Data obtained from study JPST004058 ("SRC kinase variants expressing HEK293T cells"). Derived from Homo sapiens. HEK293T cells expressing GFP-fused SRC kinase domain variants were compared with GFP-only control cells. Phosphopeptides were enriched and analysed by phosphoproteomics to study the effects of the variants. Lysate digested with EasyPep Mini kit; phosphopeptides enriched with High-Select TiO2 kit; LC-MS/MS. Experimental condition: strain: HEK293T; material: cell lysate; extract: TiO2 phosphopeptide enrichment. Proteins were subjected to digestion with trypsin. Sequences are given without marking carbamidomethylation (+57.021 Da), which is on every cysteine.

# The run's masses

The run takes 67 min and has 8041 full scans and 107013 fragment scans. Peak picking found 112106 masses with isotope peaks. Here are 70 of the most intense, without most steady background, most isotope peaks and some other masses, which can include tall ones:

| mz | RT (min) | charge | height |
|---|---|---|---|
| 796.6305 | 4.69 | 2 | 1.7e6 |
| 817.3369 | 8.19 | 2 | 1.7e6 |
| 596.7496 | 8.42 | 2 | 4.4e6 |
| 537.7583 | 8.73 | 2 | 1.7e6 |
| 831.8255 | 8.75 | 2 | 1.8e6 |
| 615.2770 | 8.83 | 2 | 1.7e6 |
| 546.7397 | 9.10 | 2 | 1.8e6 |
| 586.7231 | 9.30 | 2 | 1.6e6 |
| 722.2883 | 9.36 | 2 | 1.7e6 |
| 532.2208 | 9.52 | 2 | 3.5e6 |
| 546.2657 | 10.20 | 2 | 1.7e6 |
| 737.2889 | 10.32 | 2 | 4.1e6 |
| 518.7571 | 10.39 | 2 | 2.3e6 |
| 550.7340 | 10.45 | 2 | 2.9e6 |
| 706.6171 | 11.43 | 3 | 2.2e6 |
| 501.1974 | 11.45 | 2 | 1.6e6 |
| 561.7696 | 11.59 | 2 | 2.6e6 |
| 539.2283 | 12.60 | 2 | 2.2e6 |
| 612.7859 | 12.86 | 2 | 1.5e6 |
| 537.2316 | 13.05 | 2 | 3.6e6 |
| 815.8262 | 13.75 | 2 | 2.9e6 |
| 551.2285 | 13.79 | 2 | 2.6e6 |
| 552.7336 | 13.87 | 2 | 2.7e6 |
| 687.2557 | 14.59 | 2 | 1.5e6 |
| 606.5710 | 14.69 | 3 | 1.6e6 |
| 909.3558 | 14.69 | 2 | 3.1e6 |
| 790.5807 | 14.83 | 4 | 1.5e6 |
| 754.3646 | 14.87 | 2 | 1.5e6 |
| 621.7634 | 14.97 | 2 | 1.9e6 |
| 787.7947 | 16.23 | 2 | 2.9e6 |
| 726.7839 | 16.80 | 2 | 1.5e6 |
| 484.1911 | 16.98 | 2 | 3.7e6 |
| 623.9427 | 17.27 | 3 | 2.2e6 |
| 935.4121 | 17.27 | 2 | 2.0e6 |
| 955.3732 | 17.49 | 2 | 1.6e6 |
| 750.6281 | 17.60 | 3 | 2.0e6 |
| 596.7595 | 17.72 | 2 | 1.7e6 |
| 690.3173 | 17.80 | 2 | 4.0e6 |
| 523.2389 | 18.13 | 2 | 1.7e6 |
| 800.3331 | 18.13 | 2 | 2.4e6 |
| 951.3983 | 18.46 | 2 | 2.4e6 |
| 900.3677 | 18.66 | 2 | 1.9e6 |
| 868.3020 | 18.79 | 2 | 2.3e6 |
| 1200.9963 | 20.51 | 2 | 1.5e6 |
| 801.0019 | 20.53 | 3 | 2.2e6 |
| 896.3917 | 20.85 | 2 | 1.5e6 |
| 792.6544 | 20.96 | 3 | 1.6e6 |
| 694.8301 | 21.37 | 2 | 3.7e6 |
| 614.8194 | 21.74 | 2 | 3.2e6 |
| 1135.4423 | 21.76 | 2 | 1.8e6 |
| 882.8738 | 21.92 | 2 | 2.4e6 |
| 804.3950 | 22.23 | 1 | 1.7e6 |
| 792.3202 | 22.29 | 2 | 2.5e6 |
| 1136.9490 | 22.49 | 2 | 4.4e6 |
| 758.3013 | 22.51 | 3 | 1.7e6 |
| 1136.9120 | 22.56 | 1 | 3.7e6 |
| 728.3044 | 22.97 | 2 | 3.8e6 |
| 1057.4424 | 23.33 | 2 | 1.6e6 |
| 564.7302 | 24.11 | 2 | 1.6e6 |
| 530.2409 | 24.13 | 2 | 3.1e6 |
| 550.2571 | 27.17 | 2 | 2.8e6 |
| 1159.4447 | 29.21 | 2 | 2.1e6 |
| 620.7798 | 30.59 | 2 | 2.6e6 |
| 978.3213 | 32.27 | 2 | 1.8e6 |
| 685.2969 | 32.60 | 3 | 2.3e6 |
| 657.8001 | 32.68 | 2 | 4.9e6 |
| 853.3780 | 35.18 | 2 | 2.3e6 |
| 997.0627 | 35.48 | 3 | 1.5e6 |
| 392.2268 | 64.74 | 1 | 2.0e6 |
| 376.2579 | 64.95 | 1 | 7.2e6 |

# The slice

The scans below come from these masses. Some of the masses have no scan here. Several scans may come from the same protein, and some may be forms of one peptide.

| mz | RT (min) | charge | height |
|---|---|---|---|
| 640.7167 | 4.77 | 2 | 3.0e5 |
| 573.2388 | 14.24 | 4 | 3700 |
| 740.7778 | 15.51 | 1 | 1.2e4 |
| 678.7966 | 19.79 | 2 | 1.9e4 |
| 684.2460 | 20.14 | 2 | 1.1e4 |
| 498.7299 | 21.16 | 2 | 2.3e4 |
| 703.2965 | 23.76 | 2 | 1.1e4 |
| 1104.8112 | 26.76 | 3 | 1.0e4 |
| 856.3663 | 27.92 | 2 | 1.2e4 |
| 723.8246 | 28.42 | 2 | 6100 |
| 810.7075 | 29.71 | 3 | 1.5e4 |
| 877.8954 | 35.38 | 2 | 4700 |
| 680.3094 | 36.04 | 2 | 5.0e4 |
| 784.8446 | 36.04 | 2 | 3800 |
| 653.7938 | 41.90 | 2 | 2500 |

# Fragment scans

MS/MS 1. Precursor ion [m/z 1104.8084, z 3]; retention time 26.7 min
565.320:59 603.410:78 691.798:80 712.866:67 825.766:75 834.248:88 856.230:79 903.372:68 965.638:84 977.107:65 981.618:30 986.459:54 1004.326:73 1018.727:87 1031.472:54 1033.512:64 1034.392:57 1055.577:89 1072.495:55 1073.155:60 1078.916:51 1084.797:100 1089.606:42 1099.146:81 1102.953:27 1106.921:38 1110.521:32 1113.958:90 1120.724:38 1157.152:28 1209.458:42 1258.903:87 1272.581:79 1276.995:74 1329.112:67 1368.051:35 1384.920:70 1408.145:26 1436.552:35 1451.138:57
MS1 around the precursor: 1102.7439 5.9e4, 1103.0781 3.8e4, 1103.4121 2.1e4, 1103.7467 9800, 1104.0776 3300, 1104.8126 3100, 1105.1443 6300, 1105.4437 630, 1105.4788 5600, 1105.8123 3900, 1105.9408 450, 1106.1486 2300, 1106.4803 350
Putative peptide: TNS[Phospho]DSALHQSTMTPTQPESFSSGSQDVHQK
Confidence in the match: very weak
Competing matches: T[Phospho]NSDSALHQSTMTPTQPESFSSGSQDVHQK [very weak]; TNSDS[Phospho]ALHQSTMTPTQPESFSSGSQDVHQK [very weak]
The fragments leave the site open.
Peaks accounted for (first sequence):
565.320 59 none
603.410 78 none
691.798 80 none
712.866 67 none
825.766 75 none
834.248 88 none
856.230 79 none
903.372 68 none
965.638 84 none
977.107 65 none
981.618 30 none
986.459 54 none
1004.326 73 none
1018.727 87 none
1031.472 54 none
1033.512 64 none
1034.392 57 b9
1055.577 89 none
1072.495 55 y10
1073.155 60 none
1078.916 51 none
1084.797 100 none
1089.606 42 none
1099.146 81 none
1102.953 27 none
1106.921 38 none
1110.521 32 none
1113.958 90 none
1120.724 38 none
1157.152 28 none
1209.458 42 none
1258.903 87 none
1272.581 79 y23^2+
1276.995 74 none
1329.112 67 y24^2+
1368.051 35 none
1384.920 70 none
1408.145 26 y26^2+
1436.552 35 b13-H2O
1451.138 57 none

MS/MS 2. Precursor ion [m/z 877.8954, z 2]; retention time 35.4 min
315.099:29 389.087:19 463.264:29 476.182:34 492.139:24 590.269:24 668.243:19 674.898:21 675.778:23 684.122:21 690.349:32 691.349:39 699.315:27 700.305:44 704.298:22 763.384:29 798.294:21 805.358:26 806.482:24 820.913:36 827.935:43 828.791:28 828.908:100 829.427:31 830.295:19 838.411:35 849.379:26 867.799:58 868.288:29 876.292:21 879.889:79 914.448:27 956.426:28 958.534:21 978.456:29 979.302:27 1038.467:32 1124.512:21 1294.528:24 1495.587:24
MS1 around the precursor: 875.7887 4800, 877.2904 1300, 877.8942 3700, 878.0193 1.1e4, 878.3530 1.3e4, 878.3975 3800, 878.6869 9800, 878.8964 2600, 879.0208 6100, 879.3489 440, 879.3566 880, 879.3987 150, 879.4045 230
Putative peptide: MEVDRS[Phospho]PGLPMSDLK
Confidence in the match: strong
Peaks accounted for:
315.099 29 none
389.087 19 none
463.264 29 none
476.182 34 none
492.139 24 none
590.269 24 none
668.243 19 none
674.898 21 none
675.778 23 none
684.122 21 none
690.349 32 y6
691.349 39 none
699.315 27 b13-H3PO4^2+
700.305 44 b6-H3PO4
704.298 22 none
763.384 29 y14-H3PO4^2+
798.294 21 b6
805.358 26 none
806.482 24 none
820.913 36 none
827.935 43 none
828.791 28 none
828.908 100 p-H3PO4^2+
829.427 31 none
830.295 19 none
838.411 35 none
849.379 26 none
867.799 58 none
868.288 29 none
876.292 21 none
879.889 79 none
914.448 27 none
956.426 28 none
958.534 21 none
978.456 29 none
979.302 27 none
1038.467 32 none
1124.512 21 y10
1294.528 24 none
1495.587 24 b13

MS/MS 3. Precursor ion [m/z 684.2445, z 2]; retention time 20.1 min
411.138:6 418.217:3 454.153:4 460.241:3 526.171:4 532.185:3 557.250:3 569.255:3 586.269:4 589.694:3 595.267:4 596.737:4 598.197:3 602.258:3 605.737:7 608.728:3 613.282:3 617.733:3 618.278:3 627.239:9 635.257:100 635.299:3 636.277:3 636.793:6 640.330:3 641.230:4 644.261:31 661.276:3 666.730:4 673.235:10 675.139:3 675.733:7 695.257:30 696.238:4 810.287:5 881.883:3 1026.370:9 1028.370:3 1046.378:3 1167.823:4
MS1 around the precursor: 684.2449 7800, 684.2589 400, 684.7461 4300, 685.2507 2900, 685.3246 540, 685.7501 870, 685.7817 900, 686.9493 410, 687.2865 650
Putative peptide: SRS[Phospho]FDYNY[Phospho]R
Confidence in the match: weak
Competing matches: SRS[Phospho]FDY[Phospho]NYR [very weak]; S[Phospho]RSFDYNY[Phospho]R [very weak]; S[Phospho]RSFDY[Phospho]NYR [very weak]
The fragments leave the site open.
Peaks accounted for (first sequence):
411.138 6 b3
418.217 3 none
454.153 4 none
460.241 3 none
526.171 4 none
532.185 3 y3
557.250 3 none
569.255 3 none
586.269 4 none
589.694 3 none
595.267 4 none
596.737 4 none
598.197 3 none
602.258 3 none
605.737 7 none
608.728 3 none
613.282 3 none
617.733 3 none
618.278 3 none
627.239 9 none
635.257 100 p-H3PO4^2+
635.299 3 none
636.277 3 none
636.793 6 none
640.330 3 none
641.230 4 none
644.261 31 none
661.276 3 none
666.730 4 none
673.235 10 b5
675.139 3 none
675.733 7 p-NH3^2+
695.257 30 y4
696.238 4 none
810.287 5 y5
881.883 3 none
1026.370 9 y7-H3PO4
1028.370 3 none
1046.378 3 none
1167.823 4 none

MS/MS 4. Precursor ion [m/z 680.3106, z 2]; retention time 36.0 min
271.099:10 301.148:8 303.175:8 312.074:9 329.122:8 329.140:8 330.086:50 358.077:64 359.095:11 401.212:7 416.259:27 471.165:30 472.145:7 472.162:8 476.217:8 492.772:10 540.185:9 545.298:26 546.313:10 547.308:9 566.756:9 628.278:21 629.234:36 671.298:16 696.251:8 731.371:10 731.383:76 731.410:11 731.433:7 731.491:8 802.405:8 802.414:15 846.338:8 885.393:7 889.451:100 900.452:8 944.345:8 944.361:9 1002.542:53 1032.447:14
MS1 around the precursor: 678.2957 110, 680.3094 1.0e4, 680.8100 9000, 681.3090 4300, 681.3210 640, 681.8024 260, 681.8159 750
Putative peptide: NY[Phospho]ISAWELQR
Confidence in the match: very strong
Peaks accounted for:
271.099 10 none
301.148 8 none
303.175 8 y2
312.074 9 none
329.122 8 none
329.140 8 none
330.086 50 a2
358.077 64 b2
359.095 11 none
401.212 7 none
416.259 27 y3
471.165 30 b3
472.145 7 none
472.162 8 none
476.217 8 none
492.772 10 y8-H2O^2+
540.185 9 b4-H2O
545.298 26 y4
546.313 10 none
547.308 9 none
566.756 9 none
628.278 21 none
629.234 36 b5
671.298 16 p-H2O^2+
696.251 8 none
731.371 10 none
731.383 76 y5
731.410 11 none
731.433 7 none
731.491 8 none
802.405 8 none
802.414 15 y6
846.338 8 none
885.393 7 none
889.451 100 y7
900.452 8 none
944.345 8 none
944.361 9 b7
1002.542 53 y8
1032.447 14 none

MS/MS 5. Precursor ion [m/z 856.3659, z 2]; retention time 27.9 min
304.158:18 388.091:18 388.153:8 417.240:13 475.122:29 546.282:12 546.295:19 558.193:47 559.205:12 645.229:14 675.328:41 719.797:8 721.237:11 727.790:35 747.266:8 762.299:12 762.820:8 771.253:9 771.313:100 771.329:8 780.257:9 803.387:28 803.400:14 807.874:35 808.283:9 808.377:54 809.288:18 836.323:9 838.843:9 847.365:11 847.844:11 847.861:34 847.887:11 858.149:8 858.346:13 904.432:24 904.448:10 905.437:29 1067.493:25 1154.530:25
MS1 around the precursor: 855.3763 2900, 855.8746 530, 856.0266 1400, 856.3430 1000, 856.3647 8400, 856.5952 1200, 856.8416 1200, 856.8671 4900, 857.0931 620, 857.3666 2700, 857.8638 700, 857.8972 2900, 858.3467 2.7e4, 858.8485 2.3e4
Putative peptide: GISGY[Phospho]SYTQEELER
Confidence in the match: very strong
Peaks accounted for:
304.158 18 y2
388.091 18 internal-SGY[Phospho]
388.153 8 none
417.240 13 y3
475.122 29 internal-SGY[Phospho]S
546.282 12 y4
546.295 19 none
558.193 47 b5
559.205 12 none
645.229 14 b6
675.328 41 y5
719.797 8 none
721.237 11 none
727.790 35 y11^2+
747.266 8 none
762.299 12 y12-H2O^2+
762.820 8 none
771.253 9 none
771.313 100 y12^2+
771.329 8 none
780.257 9 none
803.387 28 y6
803.400 14 none
807.874 35 none
808.283 9 b7
808.377 54 none
809.288 18 none
836.323 9 none
838.843 9 none
847.365 11 p-H2O^2+
847.844 11 p-NH3^2+
847.861 34 none
847.887 11 none
858.149 8 none
858.346 13 none
904.432 24 y7
904.448 10 none
905.437 29 none
1067.493 25 y8
1154.530 25 y9

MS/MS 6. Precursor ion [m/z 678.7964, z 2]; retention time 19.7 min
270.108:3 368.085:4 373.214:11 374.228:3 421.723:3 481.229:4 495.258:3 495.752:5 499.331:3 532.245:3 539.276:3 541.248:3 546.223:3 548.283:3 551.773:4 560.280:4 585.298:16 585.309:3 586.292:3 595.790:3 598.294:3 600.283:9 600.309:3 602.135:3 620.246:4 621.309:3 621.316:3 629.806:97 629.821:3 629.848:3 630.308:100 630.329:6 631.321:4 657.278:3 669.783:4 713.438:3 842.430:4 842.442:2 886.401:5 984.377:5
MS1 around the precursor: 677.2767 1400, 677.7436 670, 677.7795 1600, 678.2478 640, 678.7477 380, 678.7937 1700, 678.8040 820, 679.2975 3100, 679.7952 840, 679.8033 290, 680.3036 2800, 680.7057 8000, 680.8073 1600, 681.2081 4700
Putative peptide: S[Phospho]AEFEKPDPTR
Confidence in the match: very strong
Peaks accounted for:
270.108 3 b3-H3PO4
368.085 4 b3
373.214 11 y3
374.228 3 none
421.723 3 y7^2+
481.229 4 none
495.258 3 y8^2+
495.752 5 none
499.331 3 none
532.245 3 none
539.276 3 none
541.248 3 none
546.223 3 b5-H3PO4
548.283 3 none
551.773 4 none
560.280 4 none
585.298 16 y5
585.309 3 none
586.292 3 y10-H2O^2+
595.790 3 none
598.294 3 none
600.283 9 none
600.309 3 none
602.135 3 none
620.246 4 none
621.309 3 none
621.316 3 none
629.806 97 p-H3PO4^2+
629.821 3 none
629.848 3 none
630.308 100 p-H3PO4^2+ isotope
630.329 6 none
631.321 4 none
657.278 3 none
669.783 4 p-H2O^2+
713.438 3 none
842.430 4 none
842.442 2 y7
886.401 5 b8-H3PO4
984.377 5 b8

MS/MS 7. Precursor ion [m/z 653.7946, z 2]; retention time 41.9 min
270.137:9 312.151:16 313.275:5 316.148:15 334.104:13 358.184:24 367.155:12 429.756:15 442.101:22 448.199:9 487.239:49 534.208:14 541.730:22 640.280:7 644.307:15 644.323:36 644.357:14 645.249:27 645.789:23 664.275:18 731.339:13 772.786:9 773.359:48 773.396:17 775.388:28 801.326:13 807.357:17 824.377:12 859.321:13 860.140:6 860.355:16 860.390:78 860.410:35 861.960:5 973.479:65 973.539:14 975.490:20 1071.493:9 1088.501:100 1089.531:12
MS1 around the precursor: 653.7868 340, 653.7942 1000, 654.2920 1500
Putative peptide: SMDLSEY[Phospho]IIR
Confidence in the match: very strong
Peaks accounted for:
270.137 9 none
312.151 16 none
313.275 5 none
316.148 15 internal-DLS
334.104 13 b3
358.184 24 none
367.155 12 none
429.756 15 none
442.101 22 none
448.199 9 none
487.239 49 y7^2+
534.208 14 none
541.730 22 none
640.280 7 none
644.307 15 none
644.323 36 y4
644.357 14 none
645.249 27 b6-H2O
645.789 23 none
664.275 18 none
731.339 13 none
772.786 9 none
773.359 48 y5
773.396 17 none
775.388 28 none
801.326 13 none
807.357 17 none
824.377 12 none
859.321 13 none
860.140 6 none
860.355 16 none
860.390 78 y6
860.410 35 none
861.960 5 none
973.479 65 y7
973.539 14 none
975.490 20 none
1071.493 9 y8-NH3
1088.501 100 y8
1089.531 12 none

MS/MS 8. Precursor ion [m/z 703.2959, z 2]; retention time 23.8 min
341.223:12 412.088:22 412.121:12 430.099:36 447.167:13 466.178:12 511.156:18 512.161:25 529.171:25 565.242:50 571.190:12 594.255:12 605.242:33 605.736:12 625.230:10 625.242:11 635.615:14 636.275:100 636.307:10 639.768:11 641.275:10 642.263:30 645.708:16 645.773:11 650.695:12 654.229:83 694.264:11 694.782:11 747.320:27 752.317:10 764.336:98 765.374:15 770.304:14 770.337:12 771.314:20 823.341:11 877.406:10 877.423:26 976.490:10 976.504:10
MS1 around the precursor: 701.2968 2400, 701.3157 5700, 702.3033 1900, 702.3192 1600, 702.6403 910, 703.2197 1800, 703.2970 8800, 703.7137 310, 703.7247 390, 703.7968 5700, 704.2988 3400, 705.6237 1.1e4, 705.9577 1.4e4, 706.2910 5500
Putative peptide: EGY[Phospho]VLQATCER
Confidence in the match: very strong
Peaks accounted for:
341.223 12 none
412.088 22 b3-H2O
412.121 12 none
430.099 36 b3
447.167 13 y3-NH3
466.178 12 none
511.156 18 b4-H2O
512.161 25 none
529.171 25 b4
565.242 50 y4
571.190 12 none
594.255 12 none
605.242 33 none
605.736 12 none
625.230 10 none
625.242 11 none
635.615 14 none
636.275 100 y5
636.307 10 none
639.768 11 none
641.275 10 none
642.263 30 b5
645.708 16 none
645.773 11 none
650.695 12 none
654.229 83 none
694.264 11 none
694.782 11 p-NH3^2+
747.320 27 y6-NH3
752.317 10 none
764.336 98 y6
765.374 15 none
770.304 14 b6
770.337 12 none
771.314 20 none
823.341 11 b7-H2O
877.406 10 none
877.423 26 y7
976.490 10 y8
976.504 10 none

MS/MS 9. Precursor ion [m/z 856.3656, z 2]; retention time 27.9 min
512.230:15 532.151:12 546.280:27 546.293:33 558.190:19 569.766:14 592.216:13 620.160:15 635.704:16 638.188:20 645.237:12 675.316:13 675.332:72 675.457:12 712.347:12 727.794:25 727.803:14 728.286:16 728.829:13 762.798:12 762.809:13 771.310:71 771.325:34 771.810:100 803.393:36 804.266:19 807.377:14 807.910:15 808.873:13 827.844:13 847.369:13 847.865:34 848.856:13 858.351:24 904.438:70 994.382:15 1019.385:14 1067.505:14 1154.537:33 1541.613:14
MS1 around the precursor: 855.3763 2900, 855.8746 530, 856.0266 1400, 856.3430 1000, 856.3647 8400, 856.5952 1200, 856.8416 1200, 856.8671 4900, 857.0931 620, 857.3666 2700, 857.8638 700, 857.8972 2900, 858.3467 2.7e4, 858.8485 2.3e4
Same precursor as scan 5 and at about the same time. The peaks in common include scan 5's y4, y5, y6, y7, y8, y9, y11^2+ and y12^2+.
Putative peptide: GISGY[Phospho]SYTQEELER
Confidence in the match: very strong
Peaks accounted for:
512.230 15 none
532.151 12 none
546.280 27 none
546.293 33 y4
558.190 19 b5
569.766 14 none
592.216 13 none
620.160 15 none
635.704 16 none
638.188 20 none
645.237 12 b6
675.316 13 none
675.332 72 y5
675.457 12 none
712.347 12 none
727.794 25 y11^2+
727.803 14 none
728.286 16 none
728.829 13 none
762.798 12 y12-NH3^2+
762.809 13 none
771.310 71 y12^2+
771.325 34 none
771.810 100 y12^2+ isotope
803.393 36 y6
804.266 19 none
807.377 14 p-H3PO4^2+
807.910 15 none
808.873 13 none
827.844 13 y13^2+
847.369 13 p-H2O^2+
847.865 34 p-NH3^2+
848.856 13 none
858.351 24 none
904.438 70 y7
994.382 15 none
1019.385 14 b9-H2O
1067.505 14 y8
1154.537 33 y9
1541.613 14 y12

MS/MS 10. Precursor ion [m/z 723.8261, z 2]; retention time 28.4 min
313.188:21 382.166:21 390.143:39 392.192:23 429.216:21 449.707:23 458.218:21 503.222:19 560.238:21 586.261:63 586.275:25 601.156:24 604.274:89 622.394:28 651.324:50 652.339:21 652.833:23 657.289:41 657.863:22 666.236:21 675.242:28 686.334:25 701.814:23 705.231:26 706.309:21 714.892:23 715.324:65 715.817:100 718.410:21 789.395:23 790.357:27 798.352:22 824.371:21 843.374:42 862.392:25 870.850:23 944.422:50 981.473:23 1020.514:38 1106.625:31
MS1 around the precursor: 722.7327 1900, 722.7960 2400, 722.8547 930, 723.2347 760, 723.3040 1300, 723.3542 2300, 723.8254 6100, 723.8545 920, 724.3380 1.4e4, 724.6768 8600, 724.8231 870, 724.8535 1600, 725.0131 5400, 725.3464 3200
Putative peptide: RQDADAWTLY[Phospho]K
Confidence in the match: very strong
Peaks accounted for:
313.188 21 none
382.166 21 none
390.143 39 y2
392.192 23 none
429.216 21 none
449.707 23 none
458.218 21 none
503.222 19 y3
560.238 21 none
586.261 63 b5
586.275 25 none
601.156 24 none
604.274 89 y4
622.394 28 none
651.324 50 none
652.339 21 none
652.833 23 none
657.289 41 b6
657.863 22 none
666.236 21 none
675.242 28 none
686.334 25 none
701.814 23 none
705.231 26 none
706.309 21 none
714.892 23 none
715.324 65 p-NH3^2+
715.817 100 none
718.410 21 none
789.395 23 none
790.357 27 y5
798.352 22 none
824.371 21 none
843.374 42 b7
862.392 25 none
870.850 23 none
944.422 50 b8
981.473 23 none
1020.514 38 none
1106.625 31 none

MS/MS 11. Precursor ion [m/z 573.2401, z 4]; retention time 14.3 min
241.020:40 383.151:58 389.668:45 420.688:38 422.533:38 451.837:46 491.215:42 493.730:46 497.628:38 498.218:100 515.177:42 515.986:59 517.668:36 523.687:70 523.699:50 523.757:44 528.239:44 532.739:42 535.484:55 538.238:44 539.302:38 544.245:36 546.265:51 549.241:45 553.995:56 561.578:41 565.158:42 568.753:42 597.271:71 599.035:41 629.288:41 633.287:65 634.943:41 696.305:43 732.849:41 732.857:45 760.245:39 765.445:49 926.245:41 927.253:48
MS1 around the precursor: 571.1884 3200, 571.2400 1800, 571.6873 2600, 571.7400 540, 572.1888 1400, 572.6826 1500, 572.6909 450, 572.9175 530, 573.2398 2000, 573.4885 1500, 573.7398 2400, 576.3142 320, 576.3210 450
Putative peptide: DS[Phospho]STMSHTVAGGGSGDHSHQVR
Confidence in the match: very weak
Competing matches: DSS[Phospho]TMSHTVAGGGSGDHSHQVR [very weak]; DSSTMS[Phospho]HTVAGGGSGDHSHQVR [very weak]; DSST[Phospho]MSHTVAGGGSGDHSHQVR [very weak]
The fragments leave the site open.
Peaks accounted for (first sequence):
241.020 40 none
383.151 58 none
389.668 45 none
420.688 38 none
422.533 38 none
451.837 46 none
491.215 42 none
493.730 46 none
497.628 38 none
498.218 100 none
515.177 42 none
515.986 59 none
517.668 36 none
523.687 70 none
523.699 50 none
523.757 44 none
528.239 44 none
532.739 42 none
535.484 55 none
538.238 44 none
539.302 38 y4
544.245 36 none
546.265 51 none
549.241 45 none
553.995 56 none
561.578 41 none
565.158 42 none
568.753 42 y11^2+
597.271 71 y12^2+
599.035 41 none
629.288 41 none
633.287 65 none
634.943 41 none
696.305 43 none
732.849 41 y15^2+
732.857 45 none
760.245 39 none
765.445 49 none
926.245 41 none
927.253 48 none

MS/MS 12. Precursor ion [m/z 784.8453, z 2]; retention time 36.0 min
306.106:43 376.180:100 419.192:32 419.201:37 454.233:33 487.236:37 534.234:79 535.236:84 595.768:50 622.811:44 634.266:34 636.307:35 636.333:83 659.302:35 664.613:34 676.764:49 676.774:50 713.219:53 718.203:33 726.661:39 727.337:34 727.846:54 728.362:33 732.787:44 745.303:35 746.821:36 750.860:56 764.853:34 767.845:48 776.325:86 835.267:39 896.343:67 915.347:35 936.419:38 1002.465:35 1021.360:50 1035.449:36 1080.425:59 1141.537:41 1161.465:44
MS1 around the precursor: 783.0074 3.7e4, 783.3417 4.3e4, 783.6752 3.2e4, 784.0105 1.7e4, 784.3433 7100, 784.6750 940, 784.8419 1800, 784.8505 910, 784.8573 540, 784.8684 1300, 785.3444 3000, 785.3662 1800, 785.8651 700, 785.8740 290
Putative peptide: DRFDGY[Phospho]VFLDNK
Confidence in the match: very strong
Peaks accounted for:
306.106 43 none
376.180 100 y3
419.192 32 none
419.201 37 b3
454.233 33 none
487.236 37 none
534.234 79 b4
535.236 84 none
595.768 50 none
622.811 44 none
634.266 34 none
636.307 35 none
636.333 83 y5
659.302 35 none
664.613 34 none
676.764 49 none
676.774 50 none
713.219 53 none
718.203 33 none
726.661 39 none
727.337 34 y11^2+
727.846 54 none
728.362 33 none
732.787 44 none
745.303 35 none
746.821 36 none
750.860 56 none
764.853 34 none
767.845 48 none
776.325 86 p-NH3^2+
835.267 39 none
896.343 67 none
915.347 35 b7-H2O
936.419 38 none
1002.465 35 none
1021.360 50 none
1035.449 36 y8
1080.425 59 b8
1141.537 41 none
1161.465 44 none

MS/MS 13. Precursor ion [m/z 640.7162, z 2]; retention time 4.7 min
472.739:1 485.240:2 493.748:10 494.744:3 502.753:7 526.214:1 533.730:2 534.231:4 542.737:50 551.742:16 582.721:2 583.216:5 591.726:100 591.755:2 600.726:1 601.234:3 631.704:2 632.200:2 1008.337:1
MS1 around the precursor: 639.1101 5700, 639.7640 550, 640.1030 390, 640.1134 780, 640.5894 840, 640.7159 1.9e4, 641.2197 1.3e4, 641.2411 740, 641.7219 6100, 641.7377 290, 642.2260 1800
Putative peptide: S[Phospho]RSRS[Phospho]Y[Phospho]ER
Confidence in the match: very weak
Competing matches: S[Phospho]RS[Phospho]RSY[Phospho]ER [very weak]; SRS[Phospho]RS[Phospho]Y[Phospho]ER [very weak]; S[Phospho]RS[Phospho]RS[Phospho]YER [very weak]
The fragments leave the site open.
Peaks accounted for (first sequence):
472.739 1 none
485.240 2 none
493.748 10 none
494.744 3 none
502.753 7 none
526.214 1 none
533.730 2 none
534.231 4 none
542.737 50 none
551.742 16 none
582.721 2 none
583.216 5 none
591.726 100 p-H3PO4^2+
591.755 2 none
600.726 1 none
601.234 3 none
631.704 2 p-H2O^2+
632.200 2 p-NH3^2+
1008.337 1 b7-H3PO4

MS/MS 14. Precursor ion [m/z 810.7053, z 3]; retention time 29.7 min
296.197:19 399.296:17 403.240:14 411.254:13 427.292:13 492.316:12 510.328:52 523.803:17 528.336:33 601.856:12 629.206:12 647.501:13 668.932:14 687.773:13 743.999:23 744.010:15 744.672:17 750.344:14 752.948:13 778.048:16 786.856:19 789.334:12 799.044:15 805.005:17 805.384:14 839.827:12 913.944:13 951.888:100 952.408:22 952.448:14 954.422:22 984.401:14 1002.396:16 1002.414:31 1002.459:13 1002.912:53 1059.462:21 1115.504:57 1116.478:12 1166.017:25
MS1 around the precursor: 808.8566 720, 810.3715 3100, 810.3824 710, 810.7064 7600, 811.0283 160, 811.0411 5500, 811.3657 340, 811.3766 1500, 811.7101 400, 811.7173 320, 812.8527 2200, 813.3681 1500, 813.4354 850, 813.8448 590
Putative peptide: VTLLTPAGATGSGGGTSGDSS[Phospho]KGEDK
Confidence in the match: very weak
Competing matches: VTLLTPAGATGSGGGTSGDS[Phospho]SKGEDK [very weak]; VTLLTPAGATGSGGGTS[Phospho]GDSSKGEDK [very weak]
The fragments leave the site open.
Peaks accounted for (first sequence):
296.197 19 b3-H2O
399.296 17 a4
403.240 14 none
411.254 13 none
427.292 13 b4
492.316 12 none
510.328 52 b5-H2O
523.803 17 none
528.336 33 b5
601.856 12 none
629.206 12 none
647.501 13 none
668.932 14 none
687.773 13 none
743.999 23 y24^3+
744.010 15 none
744.672 17 none
750.344 14 none
752.948 13 none
778.048 16 p-H3PO4^3+
786.856 19 none
789.334 12 none
799.044 15 none
805.005 17 none
805.384 14 none
839.827 12 none
913.944 13 none
951.888 100 y21^2+
952.408 22 none
952.448 14 none
954.422 22 none
984.401 14 none
1002.396 16 y9
1002.414 31 y22^2+
1002.459 13 none
1002.912 53 y22^2+ isotope
1059.462 21 none
1115.504 57 y24^2+
1116.478 12 none
1166.017 25 y25^2+

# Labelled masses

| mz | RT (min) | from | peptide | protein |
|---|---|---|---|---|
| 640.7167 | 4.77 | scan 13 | S[Phospho]RSRS[Phospho]Y[Phospho]ER (only a guess) | SRSF10, if the peptide is right |
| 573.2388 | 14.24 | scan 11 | DS[Phospho]STMSHTVAGGGSGDHSHQVR (only a guess) | PRKCI, if the peptide is right |
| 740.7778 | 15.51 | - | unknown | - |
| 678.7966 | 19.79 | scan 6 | S[Phospho]AEFEKPDPTR | ZCCHC17 |
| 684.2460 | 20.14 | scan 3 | SRS[Phospho]FDYNY[Phospho]R (site uncertain) | SRSF10 |
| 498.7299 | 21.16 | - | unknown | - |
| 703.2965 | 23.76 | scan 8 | EGY[Phospho]VLQATCER | MPRIP |
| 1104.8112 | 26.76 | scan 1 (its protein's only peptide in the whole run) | TNS[Phospho]DSALHQSTMTPTQPESFSSGSQDVHQK (only a guess) | CRTC1, if the peptide is right (rests on one peptide) |
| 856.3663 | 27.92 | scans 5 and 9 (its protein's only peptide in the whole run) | GISGY[Phospho]SYTQEELER | IFT81 (rests on one peptide) |
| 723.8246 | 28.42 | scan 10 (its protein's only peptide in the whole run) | RQDADAWTLY[Phospho]K | SMG5 (rests on one peptide) |
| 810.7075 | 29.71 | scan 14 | VTLLTPAGATGSGGGTSGDSS[Phospho]KGEDK (only a guess) | UPF3B, if the peptide is right |
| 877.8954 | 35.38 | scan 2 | MEVDRS[Phospho]PGLPMSDLK | MPRIP |
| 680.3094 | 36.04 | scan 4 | NY[Phospho]ISAWELQR | WDR18 |
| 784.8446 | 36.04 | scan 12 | DRFDGY[Phospho]VFLDNK | UPF3B |
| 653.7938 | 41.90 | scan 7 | SMDLSEY[Phospho]IIR | NAT10 |

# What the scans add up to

- Scans 2 and 8: 2 peptides of Myosin phosphatase Rho-interacting protein (MPRIP, Q6WCQ1). These scans cover residues 614-628 and 716-726 of its 1025 residues.